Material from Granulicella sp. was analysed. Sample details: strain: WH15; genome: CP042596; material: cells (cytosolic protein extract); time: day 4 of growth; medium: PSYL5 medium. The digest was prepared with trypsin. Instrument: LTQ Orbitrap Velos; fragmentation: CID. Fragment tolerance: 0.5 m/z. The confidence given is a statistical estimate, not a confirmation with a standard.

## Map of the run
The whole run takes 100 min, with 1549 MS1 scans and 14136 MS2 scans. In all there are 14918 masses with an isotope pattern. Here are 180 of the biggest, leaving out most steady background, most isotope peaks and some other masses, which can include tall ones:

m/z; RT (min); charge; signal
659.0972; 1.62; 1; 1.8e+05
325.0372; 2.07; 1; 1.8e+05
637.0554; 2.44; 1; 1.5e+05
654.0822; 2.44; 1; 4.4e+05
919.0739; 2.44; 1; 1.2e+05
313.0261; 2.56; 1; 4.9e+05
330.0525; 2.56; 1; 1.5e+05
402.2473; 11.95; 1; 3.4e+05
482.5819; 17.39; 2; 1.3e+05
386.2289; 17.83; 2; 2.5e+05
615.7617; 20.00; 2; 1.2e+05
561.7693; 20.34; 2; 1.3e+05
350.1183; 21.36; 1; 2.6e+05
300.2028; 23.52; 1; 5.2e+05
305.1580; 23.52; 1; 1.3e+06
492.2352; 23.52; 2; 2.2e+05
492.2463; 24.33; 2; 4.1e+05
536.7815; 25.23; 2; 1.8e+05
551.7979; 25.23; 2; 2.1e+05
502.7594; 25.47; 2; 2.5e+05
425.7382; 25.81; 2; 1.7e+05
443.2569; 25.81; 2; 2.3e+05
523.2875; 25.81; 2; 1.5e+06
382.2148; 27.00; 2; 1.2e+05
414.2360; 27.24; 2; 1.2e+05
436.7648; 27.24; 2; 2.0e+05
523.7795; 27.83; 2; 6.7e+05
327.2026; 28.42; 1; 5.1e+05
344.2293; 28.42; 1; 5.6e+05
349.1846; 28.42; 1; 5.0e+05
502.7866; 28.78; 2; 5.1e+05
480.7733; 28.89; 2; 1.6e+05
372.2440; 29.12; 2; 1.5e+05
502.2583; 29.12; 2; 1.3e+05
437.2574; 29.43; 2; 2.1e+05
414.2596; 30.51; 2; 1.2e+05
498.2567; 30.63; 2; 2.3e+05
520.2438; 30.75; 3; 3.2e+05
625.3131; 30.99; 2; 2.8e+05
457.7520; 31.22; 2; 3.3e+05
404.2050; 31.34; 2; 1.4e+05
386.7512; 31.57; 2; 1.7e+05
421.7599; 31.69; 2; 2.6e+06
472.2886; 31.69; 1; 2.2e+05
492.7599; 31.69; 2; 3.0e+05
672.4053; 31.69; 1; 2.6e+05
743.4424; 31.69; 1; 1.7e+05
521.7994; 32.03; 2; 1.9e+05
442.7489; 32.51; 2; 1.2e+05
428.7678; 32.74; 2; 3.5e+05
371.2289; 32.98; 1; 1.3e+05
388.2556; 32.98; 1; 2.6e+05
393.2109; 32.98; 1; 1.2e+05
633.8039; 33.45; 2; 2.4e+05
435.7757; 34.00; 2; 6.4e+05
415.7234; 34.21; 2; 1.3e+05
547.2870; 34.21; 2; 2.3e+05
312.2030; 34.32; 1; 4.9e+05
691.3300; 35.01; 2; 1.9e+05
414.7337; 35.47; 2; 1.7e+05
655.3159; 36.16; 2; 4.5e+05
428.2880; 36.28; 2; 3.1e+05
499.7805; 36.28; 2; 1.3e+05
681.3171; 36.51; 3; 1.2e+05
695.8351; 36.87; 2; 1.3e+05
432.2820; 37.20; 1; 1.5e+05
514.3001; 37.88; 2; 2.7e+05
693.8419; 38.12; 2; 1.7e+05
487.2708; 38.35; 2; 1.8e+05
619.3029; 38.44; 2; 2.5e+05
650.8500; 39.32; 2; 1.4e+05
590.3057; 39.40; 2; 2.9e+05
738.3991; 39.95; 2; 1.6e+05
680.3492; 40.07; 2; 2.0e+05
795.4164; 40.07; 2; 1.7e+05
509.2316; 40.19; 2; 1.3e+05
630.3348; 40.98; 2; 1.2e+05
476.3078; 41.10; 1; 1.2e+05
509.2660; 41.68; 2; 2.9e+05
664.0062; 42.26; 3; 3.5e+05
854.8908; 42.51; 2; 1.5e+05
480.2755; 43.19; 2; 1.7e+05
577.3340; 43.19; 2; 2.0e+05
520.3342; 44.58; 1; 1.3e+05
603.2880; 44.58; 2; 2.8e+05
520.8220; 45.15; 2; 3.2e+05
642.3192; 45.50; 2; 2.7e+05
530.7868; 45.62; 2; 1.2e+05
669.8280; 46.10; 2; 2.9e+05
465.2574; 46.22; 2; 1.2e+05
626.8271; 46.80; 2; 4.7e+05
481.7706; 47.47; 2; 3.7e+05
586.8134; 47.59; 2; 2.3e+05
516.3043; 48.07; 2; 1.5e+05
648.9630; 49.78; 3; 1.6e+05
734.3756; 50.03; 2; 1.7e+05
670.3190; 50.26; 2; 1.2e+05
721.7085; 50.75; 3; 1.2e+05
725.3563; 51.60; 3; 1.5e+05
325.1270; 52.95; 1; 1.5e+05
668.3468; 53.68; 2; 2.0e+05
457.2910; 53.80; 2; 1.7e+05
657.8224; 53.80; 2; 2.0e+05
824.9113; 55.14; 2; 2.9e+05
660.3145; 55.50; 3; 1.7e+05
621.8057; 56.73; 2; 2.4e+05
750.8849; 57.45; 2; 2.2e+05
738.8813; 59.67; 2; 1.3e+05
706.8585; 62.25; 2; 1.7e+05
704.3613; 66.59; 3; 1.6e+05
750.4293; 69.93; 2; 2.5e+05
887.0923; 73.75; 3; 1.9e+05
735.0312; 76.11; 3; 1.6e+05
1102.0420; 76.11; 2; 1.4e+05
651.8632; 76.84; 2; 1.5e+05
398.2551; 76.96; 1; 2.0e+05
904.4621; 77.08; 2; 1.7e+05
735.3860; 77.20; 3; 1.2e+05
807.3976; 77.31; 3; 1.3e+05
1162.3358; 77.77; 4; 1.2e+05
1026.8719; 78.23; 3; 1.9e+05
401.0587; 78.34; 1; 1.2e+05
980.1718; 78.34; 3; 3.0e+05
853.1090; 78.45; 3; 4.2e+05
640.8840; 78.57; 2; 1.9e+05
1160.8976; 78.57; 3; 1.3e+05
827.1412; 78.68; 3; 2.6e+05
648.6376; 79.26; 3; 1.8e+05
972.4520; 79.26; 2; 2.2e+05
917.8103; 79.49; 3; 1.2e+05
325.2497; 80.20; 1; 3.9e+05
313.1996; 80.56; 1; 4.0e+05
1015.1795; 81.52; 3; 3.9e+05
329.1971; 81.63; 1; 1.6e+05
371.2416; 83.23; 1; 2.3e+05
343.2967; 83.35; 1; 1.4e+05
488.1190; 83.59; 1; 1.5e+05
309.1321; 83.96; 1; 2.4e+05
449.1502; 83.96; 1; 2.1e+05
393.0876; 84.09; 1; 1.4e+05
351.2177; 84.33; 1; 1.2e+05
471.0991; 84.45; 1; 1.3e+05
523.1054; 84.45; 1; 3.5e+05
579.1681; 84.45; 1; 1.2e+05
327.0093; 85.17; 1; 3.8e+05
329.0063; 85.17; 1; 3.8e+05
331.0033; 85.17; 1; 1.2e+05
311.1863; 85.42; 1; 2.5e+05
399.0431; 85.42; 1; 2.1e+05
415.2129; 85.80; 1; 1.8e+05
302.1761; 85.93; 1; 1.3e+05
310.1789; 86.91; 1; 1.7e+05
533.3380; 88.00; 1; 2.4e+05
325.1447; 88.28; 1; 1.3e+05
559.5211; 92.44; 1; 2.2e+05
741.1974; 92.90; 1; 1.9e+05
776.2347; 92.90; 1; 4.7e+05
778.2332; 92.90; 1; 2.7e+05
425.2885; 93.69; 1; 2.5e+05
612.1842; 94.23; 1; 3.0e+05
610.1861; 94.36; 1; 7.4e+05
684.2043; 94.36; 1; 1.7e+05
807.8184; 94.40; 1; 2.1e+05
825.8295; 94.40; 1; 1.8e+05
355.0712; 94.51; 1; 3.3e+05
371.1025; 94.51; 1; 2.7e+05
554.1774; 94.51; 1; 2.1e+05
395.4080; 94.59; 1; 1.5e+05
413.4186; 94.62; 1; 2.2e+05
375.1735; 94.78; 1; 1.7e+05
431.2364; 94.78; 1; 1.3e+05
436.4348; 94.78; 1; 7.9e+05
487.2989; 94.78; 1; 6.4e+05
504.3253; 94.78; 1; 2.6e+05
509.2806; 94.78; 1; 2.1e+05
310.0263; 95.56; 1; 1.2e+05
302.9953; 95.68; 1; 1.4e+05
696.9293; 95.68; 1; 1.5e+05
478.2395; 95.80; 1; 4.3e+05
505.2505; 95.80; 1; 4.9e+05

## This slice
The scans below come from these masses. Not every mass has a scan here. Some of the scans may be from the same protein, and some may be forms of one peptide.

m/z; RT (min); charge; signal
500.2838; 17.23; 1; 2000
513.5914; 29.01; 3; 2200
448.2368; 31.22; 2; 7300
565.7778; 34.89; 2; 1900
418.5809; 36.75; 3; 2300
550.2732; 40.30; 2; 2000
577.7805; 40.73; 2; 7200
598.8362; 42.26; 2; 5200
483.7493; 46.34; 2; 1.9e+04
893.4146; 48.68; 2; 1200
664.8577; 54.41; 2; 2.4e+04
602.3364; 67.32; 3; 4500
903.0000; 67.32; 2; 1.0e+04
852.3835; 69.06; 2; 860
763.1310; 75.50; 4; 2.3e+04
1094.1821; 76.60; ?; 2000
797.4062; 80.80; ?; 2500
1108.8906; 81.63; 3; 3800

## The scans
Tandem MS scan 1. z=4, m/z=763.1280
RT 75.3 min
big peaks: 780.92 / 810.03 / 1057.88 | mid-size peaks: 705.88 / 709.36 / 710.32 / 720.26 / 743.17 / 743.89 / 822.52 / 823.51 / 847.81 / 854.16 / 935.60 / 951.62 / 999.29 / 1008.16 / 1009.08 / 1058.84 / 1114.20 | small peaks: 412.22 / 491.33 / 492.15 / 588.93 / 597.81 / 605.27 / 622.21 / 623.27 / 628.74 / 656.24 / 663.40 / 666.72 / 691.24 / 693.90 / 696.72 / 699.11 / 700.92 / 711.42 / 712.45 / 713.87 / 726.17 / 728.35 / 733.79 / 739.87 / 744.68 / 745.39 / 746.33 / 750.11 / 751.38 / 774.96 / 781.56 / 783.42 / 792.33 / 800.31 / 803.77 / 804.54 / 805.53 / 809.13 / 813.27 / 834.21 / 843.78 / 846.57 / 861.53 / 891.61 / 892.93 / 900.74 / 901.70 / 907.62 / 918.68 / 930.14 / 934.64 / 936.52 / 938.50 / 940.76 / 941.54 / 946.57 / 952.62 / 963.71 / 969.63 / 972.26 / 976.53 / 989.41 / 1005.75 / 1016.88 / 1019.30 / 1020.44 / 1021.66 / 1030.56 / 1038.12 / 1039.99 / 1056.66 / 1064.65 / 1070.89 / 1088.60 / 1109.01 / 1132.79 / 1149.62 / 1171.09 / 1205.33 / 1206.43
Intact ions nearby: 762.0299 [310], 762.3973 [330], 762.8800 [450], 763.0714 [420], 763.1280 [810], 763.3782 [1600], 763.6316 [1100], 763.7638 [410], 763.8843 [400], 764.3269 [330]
Explained peaks:
710.32 y(6)
1149.62 y(10)
491.33 b(4)
691.24 b(6)
804.54 b(7)
743.17 b(13)^2
900.74 b(16)^2
1008.16 b(18)^2
1057.88 b(19)^2
1114.20 b(20)^2
605.27 y(5)-H2O
1171.09 b(21)^2 or y(21)-H2O^2
711.42 y(6) M+1
805.53 b(7) M+1
Best hit: VLYDAEISQIHQSVTDTNVILSMDN(deam)SR
Reliability: tentative
Close rivals: VLYDAEISQIHQSVTDTN(deam)VILSMDNSR - doubtful
The peaks do not settle the modification site.
Source protein: Keratin, type II cytoskeletal 2 epidermal (KRT2, P35908, Homo sapiens) (or a close relative), a common contaminant, if the peptide is right

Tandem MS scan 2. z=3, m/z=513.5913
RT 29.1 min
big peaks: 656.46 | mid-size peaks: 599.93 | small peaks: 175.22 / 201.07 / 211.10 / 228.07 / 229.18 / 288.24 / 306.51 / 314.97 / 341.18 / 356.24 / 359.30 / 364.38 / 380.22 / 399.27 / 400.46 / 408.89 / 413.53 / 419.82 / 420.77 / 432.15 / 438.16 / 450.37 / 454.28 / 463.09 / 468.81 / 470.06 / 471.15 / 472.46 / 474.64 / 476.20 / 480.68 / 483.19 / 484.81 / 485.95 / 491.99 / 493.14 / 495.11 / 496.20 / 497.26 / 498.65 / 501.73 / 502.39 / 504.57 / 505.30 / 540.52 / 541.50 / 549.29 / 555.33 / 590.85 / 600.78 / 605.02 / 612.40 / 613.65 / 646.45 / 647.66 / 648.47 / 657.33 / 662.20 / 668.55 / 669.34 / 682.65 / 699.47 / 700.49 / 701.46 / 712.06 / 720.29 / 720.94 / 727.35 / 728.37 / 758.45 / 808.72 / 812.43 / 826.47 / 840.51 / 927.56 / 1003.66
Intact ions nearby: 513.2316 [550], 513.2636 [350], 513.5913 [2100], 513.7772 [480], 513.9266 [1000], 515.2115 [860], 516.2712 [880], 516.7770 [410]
Explained peaks:
612.40 y(6)
727.35 y(7)
364.38 y(7)^2
599.93 y(11)^2
656.46 y(12)^2
228.07 b(2)
341.18 b(3)
699.47 b(6)
647.66 y(12)-H2O^2
211.10 b(2)-NH3
700.49 b(6) M+1
728.37 y(7) M+1
Best hit: VQLTEQIN(deam)GGGHER
Reliability: confident
Source protein: Cysteine desulfurase IscS (iscS, A0A7W7ZBY6, Granulicella aggregans)

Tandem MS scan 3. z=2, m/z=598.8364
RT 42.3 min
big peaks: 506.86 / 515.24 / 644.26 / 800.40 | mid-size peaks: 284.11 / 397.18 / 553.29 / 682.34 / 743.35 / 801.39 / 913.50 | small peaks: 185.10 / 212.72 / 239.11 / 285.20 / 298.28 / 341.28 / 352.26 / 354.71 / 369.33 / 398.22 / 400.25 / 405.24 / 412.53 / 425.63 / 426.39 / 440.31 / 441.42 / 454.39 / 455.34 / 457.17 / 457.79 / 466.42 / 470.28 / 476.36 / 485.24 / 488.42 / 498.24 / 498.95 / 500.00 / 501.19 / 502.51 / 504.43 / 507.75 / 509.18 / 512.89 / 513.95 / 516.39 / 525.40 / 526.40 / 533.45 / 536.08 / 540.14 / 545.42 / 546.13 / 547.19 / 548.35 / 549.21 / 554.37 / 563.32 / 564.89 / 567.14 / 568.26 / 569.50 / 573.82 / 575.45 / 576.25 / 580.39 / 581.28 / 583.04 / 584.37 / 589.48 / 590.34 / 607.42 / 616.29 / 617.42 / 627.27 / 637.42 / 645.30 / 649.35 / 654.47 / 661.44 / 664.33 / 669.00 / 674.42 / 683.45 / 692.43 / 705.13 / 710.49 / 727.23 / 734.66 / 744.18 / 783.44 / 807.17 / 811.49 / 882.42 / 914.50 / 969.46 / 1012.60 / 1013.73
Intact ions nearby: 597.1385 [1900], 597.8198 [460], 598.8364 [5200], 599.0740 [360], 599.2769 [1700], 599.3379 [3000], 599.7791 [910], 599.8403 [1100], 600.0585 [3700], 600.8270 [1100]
Explained peaks:
515.24 y(4)
644.26 y(5)
743.35 y(6)
800.40 y(7)
913.50 y(8)
457.17 y(8)^2
1012.60 y(9)
506.86 y(9)^2
563.32 y(10)^2
185.10 b(2)
284.11 b(3)
397.18 b(4)
454.39 b(5)
553.29 b(6)
682.34 b(7)
400.25 y(3)-H2O
627.27 y(5)-NH3
369.33 a(4)
525.40 a(6)
398.22 b(4) M+1
455.34 b(5) M+1
516.39 y(4) M+1
554.37 b(6) M+1
645.30 y(5) M+1
683.45 b(7) M+1
744.18 y(6) M+1
801.39 y(7) M+1
914.50 y(8) M+1
1013.73 y(9) M+1
Best hit: AIVLGVEPENR
Reliability: confident
Source protein: Small ribosomal subunit protein bS1 (GRAN_1974, A0A4V1L6B3, Granulicella sibirica)

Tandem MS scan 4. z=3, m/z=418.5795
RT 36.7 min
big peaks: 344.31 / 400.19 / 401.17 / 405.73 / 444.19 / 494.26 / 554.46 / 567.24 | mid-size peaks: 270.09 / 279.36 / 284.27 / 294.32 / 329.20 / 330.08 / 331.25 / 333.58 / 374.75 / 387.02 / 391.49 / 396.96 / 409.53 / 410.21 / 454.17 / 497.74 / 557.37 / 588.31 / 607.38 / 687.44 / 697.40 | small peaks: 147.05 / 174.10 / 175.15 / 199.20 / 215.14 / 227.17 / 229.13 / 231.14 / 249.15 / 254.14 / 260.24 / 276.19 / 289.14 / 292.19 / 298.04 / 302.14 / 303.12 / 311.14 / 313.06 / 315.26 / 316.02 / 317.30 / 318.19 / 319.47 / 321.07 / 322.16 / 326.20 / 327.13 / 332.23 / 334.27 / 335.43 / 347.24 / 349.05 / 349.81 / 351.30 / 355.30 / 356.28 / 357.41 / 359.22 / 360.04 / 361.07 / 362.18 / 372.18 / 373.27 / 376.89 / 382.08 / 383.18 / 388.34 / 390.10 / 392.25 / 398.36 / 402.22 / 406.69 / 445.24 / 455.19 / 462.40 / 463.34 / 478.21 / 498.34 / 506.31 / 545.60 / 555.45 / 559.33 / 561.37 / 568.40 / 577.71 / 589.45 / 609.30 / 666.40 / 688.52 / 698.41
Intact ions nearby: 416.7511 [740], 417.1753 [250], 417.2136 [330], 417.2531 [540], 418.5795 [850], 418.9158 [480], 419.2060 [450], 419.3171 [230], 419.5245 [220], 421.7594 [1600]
Explained peaks:
147.05 y(1)
260.24 y(2)
331.25 y(3)
588.31 y(5)
687.44 y(6)
344.31 y(6)^2
401.17 y(7)^2
254.14 b(2)
383.18 b(3)
454.17 b(4)
567.24 b(5)
284.27 b(5)^2
666.40 b(6)
333.58 b(6)^2
398.36 b(7)^2
462.40 b(8)^2
497.74 b(9)^2
554.46 b(10)^2
455.19 b(4) M+1
568.40 b(5) M+1
589.45 y(5) M+1
688.52 y(6) M+1
Best hit: RPEAIVEQAIK
Reliability: confident
Source protein: Large ribosomal subunit protein uL13 (rplM, A0A4Q0SVR0, Granulicella sibirica)

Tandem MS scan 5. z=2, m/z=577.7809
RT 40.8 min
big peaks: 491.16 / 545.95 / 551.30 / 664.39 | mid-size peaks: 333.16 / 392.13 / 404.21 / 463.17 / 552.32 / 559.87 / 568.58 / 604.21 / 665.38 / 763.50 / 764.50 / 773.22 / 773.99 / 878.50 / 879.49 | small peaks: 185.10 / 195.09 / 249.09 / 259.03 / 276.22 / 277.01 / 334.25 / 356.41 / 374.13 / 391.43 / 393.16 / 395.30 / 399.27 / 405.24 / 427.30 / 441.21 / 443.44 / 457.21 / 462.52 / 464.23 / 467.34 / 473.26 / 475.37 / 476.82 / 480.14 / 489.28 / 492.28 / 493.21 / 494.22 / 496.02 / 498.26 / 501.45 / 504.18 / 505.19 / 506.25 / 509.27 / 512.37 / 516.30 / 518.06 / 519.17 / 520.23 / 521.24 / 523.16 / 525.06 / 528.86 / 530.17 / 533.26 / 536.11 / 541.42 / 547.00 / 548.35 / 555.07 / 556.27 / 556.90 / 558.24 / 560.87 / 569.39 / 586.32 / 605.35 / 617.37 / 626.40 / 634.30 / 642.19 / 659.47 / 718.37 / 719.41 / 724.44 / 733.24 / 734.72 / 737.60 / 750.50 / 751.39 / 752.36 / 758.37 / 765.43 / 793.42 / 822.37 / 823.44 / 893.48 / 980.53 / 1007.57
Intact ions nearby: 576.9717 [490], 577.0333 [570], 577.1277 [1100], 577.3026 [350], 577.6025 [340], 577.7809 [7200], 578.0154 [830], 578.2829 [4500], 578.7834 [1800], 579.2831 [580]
Explained peaks:
276.22 y(2)
333.16 y(3)
404.21 y(4)
551.30 y(5)
664.39 y(6)
763.50 y(7)
878.50 y(8)
1007.57 y(9)
277.01 b(2)
392.13 b(3)
491.16 b(4)
604.21 b(5)
751.39 b(6)
822.37 b(7)
980.53 b(9)
533.26 y(5)-H2O
259.03 b(2)-H2O
374.13 b(3)-H2O
586.32 b(5)-H2O
733.24 b(6)-H2O
249.09 a(2)
463.17 a(4)
568.58 prec-H2O^2
393.16 b(3) M+1
405.24 y(4) M+1
492.28 b(4) M+1
552.32 y(5) M+1
605.35 b(5) M+1
665.38 y(6) M+1
752.36 b(6) M+1
823.44 b(7) M+1
Best hit: M(ox)EDVIFAGTR
Reliability: confident
Source protein: Chromosome partition protein Smc (smc, A0A7W7ZFD5, Granulicella aggregans)

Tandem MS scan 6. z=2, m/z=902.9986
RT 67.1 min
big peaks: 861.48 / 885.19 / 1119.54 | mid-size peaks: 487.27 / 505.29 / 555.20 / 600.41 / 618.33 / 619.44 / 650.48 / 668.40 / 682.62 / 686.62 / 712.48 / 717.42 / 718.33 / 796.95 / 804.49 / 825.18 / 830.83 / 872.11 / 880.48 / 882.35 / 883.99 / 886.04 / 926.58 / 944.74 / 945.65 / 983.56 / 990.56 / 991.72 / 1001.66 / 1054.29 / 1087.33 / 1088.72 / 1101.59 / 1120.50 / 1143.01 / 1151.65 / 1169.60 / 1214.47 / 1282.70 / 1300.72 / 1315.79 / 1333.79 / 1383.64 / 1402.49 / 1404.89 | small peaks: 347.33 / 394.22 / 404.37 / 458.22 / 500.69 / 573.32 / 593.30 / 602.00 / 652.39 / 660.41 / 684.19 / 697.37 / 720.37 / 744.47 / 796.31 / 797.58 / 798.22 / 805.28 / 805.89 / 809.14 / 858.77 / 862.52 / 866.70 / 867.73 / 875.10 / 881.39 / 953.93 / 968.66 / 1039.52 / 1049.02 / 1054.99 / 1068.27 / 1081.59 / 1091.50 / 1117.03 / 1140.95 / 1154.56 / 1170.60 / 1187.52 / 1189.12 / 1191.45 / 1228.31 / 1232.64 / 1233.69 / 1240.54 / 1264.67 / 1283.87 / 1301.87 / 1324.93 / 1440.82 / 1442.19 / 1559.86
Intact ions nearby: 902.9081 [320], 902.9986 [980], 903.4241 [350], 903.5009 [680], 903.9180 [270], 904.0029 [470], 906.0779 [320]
Explained peaks:
347.33 y(3)
404.37 y(4)
505.29 y(5)
618.33 y(6)
717.42 y(7)
804.49 y(8)
861.48 y(9)
990.56 y(10)
1119.54 y(11)
1232.64 y(12)
1333.79 y(13)
573.32 b(6)
1187.52 b(12)
1300.72 b(13)
1559.86 b(16)
600.41 y(6)-H2O
1101.59 y(11)-H2O
668.40 b(7)-H2O
983.56 b(10)-H2O
1169.60 b(12)-H2O
1282.70 b(13)-H2O
1440.82 b(15)-H2O
619.44 y(6) M+1
862.52 y(9) M+1
991.72 y(10) M+1
1120.50 y(11) M+1
1170.60 b(12)-H2O M+1
1283.87 b(13)-H2O M+1
1301.87 b(13) M+1
Best hit: AVTLSTLEEGSVLTGTVK
Reliability: confident
Source protein: Small ribosomal subunit protein bS1 (GRAN_1974, A0A4V1L6B3, Granulicella sibirica)

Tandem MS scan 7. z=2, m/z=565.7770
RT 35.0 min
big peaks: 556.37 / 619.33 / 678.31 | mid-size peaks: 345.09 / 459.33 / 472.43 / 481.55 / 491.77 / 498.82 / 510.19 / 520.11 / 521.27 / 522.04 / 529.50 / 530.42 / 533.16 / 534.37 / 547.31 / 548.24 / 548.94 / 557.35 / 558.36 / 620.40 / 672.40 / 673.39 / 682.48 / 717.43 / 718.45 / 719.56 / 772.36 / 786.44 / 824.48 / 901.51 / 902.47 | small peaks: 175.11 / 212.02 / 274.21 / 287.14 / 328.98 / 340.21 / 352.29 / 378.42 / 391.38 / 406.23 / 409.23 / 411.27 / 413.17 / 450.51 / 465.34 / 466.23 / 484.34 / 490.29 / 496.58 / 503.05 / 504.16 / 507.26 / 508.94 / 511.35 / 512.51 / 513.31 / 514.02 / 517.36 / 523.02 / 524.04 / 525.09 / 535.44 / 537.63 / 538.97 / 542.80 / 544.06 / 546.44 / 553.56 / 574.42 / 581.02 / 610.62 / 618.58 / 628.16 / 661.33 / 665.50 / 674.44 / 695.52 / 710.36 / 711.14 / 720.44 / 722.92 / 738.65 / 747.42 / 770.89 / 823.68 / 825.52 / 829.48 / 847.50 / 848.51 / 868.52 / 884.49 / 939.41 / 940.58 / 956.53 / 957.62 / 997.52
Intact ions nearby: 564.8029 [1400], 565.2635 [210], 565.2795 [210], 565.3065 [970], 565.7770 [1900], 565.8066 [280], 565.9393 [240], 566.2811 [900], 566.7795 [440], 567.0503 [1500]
Explained peaks:
175.11 y(1)
274.21 y(2)
459.33 y(4)
558.36 y(5)
673.39 y(6)
786.44 y(7)
901.51 y(8)
345.09 b(3)
672.40 b(6)
956.53 b(9)
884.49 y(8)-NH3
997.52 y(9)-H2O
212.02 b(2)-H2O
939.41 b(9)-NH3
674.44 y(6) M+1
902.47 y(8) M+1
Best hit: DNDLDVNAVR
Reliability: confident
Source protein: Large ribosomal subunit assembly factor BipA (bipA, A0A4Q0T2U7, Granulicella sibirica)

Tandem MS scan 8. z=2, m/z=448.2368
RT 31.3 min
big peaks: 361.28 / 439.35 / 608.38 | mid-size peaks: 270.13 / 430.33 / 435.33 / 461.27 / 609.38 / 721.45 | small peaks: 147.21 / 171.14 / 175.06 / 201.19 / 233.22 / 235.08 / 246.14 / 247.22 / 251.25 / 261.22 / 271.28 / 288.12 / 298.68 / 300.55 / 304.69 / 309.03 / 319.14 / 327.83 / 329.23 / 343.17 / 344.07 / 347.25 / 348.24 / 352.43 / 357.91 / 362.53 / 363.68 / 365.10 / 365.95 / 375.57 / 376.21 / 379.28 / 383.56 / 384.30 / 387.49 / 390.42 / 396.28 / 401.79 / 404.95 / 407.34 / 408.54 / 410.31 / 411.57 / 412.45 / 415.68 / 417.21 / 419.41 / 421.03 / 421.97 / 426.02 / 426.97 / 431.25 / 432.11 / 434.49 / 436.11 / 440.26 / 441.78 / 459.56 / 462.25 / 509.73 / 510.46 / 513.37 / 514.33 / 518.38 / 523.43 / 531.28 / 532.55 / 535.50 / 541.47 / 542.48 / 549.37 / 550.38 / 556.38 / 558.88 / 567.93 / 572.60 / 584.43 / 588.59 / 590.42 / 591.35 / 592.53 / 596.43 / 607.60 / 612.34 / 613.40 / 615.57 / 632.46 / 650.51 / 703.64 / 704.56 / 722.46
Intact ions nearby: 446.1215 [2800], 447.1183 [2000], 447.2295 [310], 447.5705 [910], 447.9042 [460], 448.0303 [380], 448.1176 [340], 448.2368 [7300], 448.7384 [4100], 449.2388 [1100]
Explained peaks:
246.14 y(2)
347.25 y(3)
461.27 y(4)
608.38 y(5)
721.45 y(6)
361.28 y(6)^2
288.12 b(3)
435.33 b(4)
549.37 b(5)
590.42 y(5)-H2O
591.35 y(5)-NH3
270.13 b(3)-H2O
417.21 b(4)-H2O
147.21 a(2)
175.06 b(2) or y(1)
439.35 prec-H2O^2
462.25 y(4) M+1
550.38 b(5) M+1
592.53 y(5)-NH3 M+1
609.38 y(5) M+1
722.46 y(6) M+1
Best hit: SSLFNTAR
Reliability: confident
Source protein: GDP-mannose 4,6-dehydratase (gmd, A0A7W7ZAH1, Granulicella aggregans)

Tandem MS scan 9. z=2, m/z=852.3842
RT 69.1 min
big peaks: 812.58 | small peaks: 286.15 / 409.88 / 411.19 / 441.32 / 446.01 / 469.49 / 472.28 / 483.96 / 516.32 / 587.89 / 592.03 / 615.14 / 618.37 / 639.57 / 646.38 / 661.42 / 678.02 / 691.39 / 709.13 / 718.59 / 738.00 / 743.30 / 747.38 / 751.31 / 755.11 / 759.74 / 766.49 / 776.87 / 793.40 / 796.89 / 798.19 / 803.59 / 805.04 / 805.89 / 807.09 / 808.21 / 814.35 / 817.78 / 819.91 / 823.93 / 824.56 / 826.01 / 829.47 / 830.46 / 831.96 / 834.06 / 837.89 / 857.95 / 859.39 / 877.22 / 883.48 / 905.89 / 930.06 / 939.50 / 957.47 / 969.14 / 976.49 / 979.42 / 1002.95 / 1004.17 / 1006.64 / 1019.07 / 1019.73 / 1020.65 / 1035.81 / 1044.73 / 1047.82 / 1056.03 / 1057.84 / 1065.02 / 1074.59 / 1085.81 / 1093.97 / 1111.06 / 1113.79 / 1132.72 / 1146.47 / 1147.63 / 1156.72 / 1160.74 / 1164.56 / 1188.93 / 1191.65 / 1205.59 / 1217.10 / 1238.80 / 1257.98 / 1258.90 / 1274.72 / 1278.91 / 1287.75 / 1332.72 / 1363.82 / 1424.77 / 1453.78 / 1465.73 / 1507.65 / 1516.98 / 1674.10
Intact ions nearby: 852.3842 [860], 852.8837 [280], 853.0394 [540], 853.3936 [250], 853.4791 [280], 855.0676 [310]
Explained peaks: no assignments
Best hit: no confident match

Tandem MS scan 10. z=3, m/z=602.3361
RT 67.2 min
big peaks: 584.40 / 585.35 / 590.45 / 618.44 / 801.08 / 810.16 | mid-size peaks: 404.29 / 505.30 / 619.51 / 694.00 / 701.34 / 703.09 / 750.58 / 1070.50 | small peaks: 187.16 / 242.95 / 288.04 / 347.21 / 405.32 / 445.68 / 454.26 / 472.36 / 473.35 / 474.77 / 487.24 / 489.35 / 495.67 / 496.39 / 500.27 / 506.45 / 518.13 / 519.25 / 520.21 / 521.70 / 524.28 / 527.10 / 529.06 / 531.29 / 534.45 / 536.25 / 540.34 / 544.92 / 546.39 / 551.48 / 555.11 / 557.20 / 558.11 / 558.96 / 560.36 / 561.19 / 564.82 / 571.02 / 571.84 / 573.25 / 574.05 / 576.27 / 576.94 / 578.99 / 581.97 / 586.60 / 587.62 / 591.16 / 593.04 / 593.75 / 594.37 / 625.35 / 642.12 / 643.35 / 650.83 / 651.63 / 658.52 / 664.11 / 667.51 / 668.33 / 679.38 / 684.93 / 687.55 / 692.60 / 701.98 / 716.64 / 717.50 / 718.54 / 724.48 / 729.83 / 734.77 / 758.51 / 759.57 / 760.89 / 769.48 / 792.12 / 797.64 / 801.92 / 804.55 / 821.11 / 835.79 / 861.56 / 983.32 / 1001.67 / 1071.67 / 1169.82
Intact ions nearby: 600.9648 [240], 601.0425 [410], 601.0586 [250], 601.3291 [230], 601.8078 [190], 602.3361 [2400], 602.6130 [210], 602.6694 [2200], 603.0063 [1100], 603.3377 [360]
The same neutral mass as scan 6, at another charge and at about the same time. Recurring here: scan 6's y(3), y(4), y(5), y(6), y(7), y(8) and y(9).
Explained peaks:
347.21 y(3)
404.29 y(4)
505.30 y(5)
618.44 y(6)
717.50 y(7)
804.55 y(8)
861.56 y(9)
560.36 y(11)^2
667.51 y(13)^2
472.36 b(5)
1001.67 b(10)
594.37 b(12)^2
650.83 b(13)^2
701.34 b(14)^2
551.48 y(11)-H2O^2
758.51 y(15)-H2O^2
454.26 b(5)-H2O
692.60 b(14)-H2O^2
821.11 b(17)-H2O^2
658.52 y(13)-H2O^2 or a(7)
405.32 y(4) M+1
506.45 y(5) M+1
619.51 y(6) M+1
718.54 y(7) M+1
Best hit: AVTLSTLEEGSVLTGTVK
Reliability: confident
Source protein: Small ribosomal subunit protein bS1 (GRAN_1974, A0A4V1L6B3, Granulicella sibirica)

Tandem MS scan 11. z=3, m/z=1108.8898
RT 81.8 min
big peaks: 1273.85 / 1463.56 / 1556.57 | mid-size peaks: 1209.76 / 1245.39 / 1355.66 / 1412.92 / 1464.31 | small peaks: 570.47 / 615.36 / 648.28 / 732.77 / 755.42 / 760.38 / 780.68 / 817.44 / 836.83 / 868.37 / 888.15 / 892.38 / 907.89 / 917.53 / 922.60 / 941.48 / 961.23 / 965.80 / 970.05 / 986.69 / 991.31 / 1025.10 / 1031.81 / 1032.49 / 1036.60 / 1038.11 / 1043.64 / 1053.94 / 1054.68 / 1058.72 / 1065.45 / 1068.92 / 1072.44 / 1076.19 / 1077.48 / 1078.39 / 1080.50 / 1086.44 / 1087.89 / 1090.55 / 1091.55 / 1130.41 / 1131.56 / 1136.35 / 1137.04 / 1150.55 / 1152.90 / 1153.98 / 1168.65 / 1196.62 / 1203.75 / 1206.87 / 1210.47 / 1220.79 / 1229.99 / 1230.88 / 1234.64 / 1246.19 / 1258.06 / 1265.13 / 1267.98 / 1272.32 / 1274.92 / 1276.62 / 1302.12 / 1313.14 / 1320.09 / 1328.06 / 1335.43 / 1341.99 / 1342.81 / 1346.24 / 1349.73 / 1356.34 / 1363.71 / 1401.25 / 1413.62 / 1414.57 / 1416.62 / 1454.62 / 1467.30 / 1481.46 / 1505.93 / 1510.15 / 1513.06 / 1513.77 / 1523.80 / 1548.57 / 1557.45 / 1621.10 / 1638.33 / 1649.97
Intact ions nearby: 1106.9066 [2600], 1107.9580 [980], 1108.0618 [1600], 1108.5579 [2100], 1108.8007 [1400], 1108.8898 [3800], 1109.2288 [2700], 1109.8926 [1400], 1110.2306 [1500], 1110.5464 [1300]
Explained peaks:
868.37 y(7)
1136.35 y(20)^2
1209.76 y(21)^2
1245.39 y(22)^2
1273.85 y(23)^2
1355.66 y(24)^2
1412.92 y(25)^2
1463.56 y(26)^2
1556.57 y(28)^2
615.36 b(6)
1523.80 b(14)
1086.44 y(19)^2 or y(9)-H2O
Best hit: VLSVTDYGAFVELEQGIEGLVHVSEMTWSK selected as M+1
Reliability: fairly confident
Close rivals: VLSVTDYGAFVELEQ(deam)GIEGLVHVSEMTWSK - doubtful
Deamidation and a 13C precursor both add about 1 Da.
Source protein: Small ribosomal subunit protein bS1 (GRAN_1974, A0A4V1L6B3, Granulicella sibirica)

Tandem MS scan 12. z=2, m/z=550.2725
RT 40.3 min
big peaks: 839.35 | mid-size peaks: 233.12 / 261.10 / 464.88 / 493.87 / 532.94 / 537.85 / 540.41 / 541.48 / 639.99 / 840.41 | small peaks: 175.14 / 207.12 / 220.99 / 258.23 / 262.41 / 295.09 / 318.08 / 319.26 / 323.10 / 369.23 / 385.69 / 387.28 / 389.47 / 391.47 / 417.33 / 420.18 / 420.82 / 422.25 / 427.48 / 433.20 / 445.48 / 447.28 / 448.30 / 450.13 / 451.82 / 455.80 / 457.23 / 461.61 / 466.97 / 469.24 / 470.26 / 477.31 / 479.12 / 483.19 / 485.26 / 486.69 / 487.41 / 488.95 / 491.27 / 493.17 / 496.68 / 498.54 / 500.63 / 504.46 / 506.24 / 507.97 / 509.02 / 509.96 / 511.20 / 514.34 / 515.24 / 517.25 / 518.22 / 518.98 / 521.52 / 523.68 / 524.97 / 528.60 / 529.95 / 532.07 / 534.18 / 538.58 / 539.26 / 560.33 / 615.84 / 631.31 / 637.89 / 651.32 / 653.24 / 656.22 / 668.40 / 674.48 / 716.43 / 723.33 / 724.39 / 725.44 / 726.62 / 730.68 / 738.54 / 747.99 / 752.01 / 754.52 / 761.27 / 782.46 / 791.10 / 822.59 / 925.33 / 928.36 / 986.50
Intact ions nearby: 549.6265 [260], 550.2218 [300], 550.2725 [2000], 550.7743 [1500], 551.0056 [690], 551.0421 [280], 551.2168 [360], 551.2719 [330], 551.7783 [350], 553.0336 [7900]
Explained peaks:
175.14 y(1)
469.24 y(3)
540.41 y(4)
668.40 y(5)
725.44 y(6)
782.46 y(7)
839.35 y(8)
420.18 y(8)^2
986.50 y(9)
493.87 y(9)^2
261.10 b(2)
560.33 b(6)
631.31 b(7)
233.12 a(2)
541.48 prec-H2O^2
726.62 y(6) M+1
840.41 y(8) M+1
Best hit: LFGGGQAFM(ox)R
Reliability: confident
Source protein: Chromosome partition protein Smc (smc, A0A7W7ZFD5, Granulicella aggregans)

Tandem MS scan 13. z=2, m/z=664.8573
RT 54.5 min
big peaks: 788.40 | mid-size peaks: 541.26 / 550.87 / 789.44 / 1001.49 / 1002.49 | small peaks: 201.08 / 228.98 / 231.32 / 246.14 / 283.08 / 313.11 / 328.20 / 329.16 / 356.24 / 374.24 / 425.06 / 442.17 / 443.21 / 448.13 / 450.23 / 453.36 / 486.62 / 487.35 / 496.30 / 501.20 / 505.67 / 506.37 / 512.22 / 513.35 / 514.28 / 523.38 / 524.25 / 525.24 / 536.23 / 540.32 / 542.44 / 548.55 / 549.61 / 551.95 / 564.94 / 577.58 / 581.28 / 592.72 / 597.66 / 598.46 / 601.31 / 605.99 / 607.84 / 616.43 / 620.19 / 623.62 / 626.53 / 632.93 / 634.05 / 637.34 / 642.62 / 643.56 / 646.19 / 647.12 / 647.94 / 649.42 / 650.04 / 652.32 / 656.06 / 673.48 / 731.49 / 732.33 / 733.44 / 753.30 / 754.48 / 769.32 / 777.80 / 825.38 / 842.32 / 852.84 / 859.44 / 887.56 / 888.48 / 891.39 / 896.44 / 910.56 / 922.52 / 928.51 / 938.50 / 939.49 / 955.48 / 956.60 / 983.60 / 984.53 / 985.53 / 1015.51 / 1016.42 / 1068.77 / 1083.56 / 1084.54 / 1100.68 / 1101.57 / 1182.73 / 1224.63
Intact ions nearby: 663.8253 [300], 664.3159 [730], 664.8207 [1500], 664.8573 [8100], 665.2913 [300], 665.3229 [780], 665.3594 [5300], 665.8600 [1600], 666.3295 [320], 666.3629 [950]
Explained peaks:
246.14 y(2)
374.24 y(3)
487.35 y(4)
616.43 y(5)
731.49 y(6)
788.40 y(7)
887.56 y(8)
1001.49 y(9)
1100.68 y(10)
550.87 y(10)^2
228.98 b(2)
328.20 b(3)
442.17 b(4)
541.26 b(5)
842.32 b(8)
955.48 b(9)
1182.73 b(11)
983.60 y(9)-H2O
524.25 b(5)-NH3
938.50 b(9)-NH3
201.08 a(2)
513.35 a(5)
656.06 prec-H2O^2
443.21 b(4) M+1
525.24 b(5)-NH3 M+1
542.44 b(5) M+1
732.33 y(6) M+1
789.44 y(7) M+1
888.48 y(8) M+1
939.49 b(9)-NH3 M+1
956.60 b(9) M+1
1002.49 y(9) M+1
1101.57 y(10) M+1
Best hit: DLVNVGDEIQVK
Reliability: confident
Source protein: Small ribosomal subunit protein bS1 (GRAN_1974, A0A4V1L6B3, Granulicella sibirica)

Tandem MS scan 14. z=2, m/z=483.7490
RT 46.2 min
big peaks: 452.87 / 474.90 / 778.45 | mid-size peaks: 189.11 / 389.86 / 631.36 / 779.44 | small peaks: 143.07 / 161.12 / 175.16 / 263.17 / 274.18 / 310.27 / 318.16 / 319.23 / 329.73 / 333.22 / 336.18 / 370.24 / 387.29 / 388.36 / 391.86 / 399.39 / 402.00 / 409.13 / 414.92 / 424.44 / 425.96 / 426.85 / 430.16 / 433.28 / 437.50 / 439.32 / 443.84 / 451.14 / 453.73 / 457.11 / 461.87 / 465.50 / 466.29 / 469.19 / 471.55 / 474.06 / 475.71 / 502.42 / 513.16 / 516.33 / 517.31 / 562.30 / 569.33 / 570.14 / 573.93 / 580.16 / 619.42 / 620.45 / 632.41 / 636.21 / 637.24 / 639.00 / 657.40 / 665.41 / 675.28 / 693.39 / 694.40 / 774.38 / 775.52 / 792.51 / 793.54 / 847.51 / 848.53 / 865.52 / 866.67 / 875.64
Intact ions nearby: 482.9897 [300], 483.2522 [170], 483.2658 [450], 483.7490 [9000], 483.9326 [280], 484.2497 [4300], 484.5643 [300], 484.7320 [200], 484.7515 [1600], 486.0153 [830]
Explained peaks:
175.16 y(1)
274.18 y(2)
387.29 y(3)
516.33 y(4)
631.36 y(5)
778.45 y(6)
389.86 y(6)^2
865.52 y(7)
189.11 b(2)
451.14 b(4)
580.16 b(5)
693.39 b(6)
792.51 b(7)
318.16 b(3)-H2O
562.30 b(5)-H2O
675.28 b(6)-H2O
774.38 b(7)-H2O
161.12 a(2)
665.41 a(6)
474.90 prec-H2O^2
388.36 y(3) M+1
517.31 y(4) M+1
632.41 y(5) M+1
694.40 b(6) M+1
775.52 b(7)-H2O M+1
779.44 y(6) M+1
793.54 b(7) M+1
866.67 y(7) M+1
Best hit: TSFDELVR
Reliability: confident
Source protein: GDP-mannose 4,6-dehydratase (gmd, A0A7W7ZAH1, Granulicella aggregans)

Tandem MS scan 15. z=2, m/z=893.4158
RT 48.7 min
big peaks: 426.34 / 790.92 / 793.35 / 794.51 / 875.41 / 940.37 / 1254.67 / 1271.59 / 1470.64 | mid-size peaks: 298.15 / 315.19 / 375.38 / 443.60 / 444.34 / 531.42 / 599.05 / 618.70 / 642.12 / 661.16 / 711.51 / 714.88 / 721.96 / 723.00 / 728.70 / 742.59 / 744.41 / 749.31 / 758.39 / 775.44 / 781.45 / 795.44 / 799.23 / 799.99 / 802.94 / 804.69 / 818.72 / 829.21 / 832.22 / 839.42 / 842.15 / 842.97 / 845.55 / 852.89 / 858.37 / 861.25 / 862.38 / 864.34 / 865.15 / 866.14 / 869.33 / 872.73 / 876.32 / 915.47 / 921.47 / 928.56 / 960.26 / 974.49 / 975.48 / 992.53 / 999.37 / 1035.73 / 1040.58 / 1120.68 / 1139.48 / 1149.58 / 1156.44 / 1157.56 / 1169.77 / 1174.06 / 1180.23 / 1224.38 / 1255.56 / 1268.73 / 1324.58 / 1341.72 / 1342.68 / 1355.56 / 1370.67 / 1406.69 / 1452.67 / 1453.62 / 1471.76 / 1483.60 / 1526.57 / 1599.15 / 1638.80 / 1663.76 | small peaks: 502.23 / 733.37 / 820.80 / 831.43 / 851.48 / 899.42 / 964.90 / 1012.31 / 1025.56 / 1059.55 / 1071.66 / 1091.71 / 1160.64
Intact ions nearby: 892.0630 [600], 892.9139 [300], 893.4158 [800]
Explained peaks:
315.19 y(3)
444.34 y(4)
793.35 y(6)
940.37 y(7)
1254.67 y(10)
1483.60 y(12)
742.59 y(12)^2
845.55 b(8)
992.53 b(9)
1341.72 b(11)
1470.64 b(12)
1638.80 b(14)
298.15 y(3)-NH3
974.49 b(9)-H2O
1324.58 b(11)-NH3
1453.62 b(12)-NH3
1255.56 y(10) M+1
1342.68 b(11) M+1
1471.76 b(12) M+1
Best hit: TSLNDSQVM(ox)YWEPAK selected as M+1
Reliability: confident
Source protein: Oligopeptidase B (HDF16_000065, A0A7W8E1K3, Granulicella aggregans)

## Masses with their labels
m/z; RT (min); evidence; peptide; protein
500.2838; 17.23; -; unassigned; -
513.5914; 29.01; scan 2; VQLTEQIN(deam)GGGHER; iscS
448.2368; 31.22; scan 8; SSLFNTAR; gmd
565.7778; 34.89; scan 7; DNDLDVNAVR; bipA
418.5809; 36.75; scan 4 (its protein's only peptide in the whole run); RPEAIVEQAIK; rplM (rests on one peptide)
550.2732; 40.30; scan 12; LFGGGQAFM(ox)R; smc
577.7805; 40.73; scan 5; M(ox)EDVIFAGTR; smc
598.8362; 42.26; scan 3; AIVLGVEPENR; Small ribosomal subunit protein bS1 (A0A4V1L6B3)
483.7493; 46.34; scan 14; TSFDELVR; gmd
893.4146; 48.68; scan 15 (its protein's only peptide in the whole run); TSLNDSQVM(ox)YWEPAK selected as M+1; Oligopeptidase B (A0A7W8E1K3) (rests on one peptide)
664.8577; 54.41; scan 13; DLVNVGDEIQVK; Small ribosomal subunit protein bS1 (A0A4V1L6B3)
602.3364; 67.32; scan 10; AVTLSTLEEGSVLTGTVK; Small ribosomal subunit protein bS1 (A0A4V1L6B3)
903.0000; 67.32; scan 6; AVTLSTLEEGSVLTGTVK; Small ribosomal subunit protein bS1 (A0A4V1L6B3)
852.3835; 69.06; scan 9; unassigned; -
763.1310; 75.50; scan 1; VLYDAEISQIHQSVTDTNVILSMDN(deam)SR (only a guess); KRT2 of Homo sapiens (or a close relative), a contaminant, if the peptide is right
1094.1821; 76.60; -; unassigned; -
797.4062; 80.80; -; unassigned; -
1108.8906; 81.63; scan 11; VLSVTDYGAFVELEQGIEGLVHVSEMTWSK selected as M+1; Small ribosomal subunit protein bS1 (A0A4V1L6B3)

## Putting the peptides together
- Scans 3, 6, 10, 11 and 13: 4 peptides of Small ribosomal subunit protein bS1 (GRAN_1974, A0A4V1L6B3, Granulicella sibirica). These scans cover residues 270-287, 320-331, 371-400 and 504-514 of its 658 residues.
- Scans 5 and 12: 2 peptides of Chromosome partition protein Smc (smc, A0A7W7ZFD5, Granulicella aggregans). These scans cover residues 63-72 and 1144-1153 of its 1285 residues.
- Scans 8 and 14: 2 peptides of GDP-mannose 4,6-dehydratase (gmd, A0A7W7ZAH1, Granulicella aggregans). These scans cover residues 35-42 and 325-332 of its 361 residues.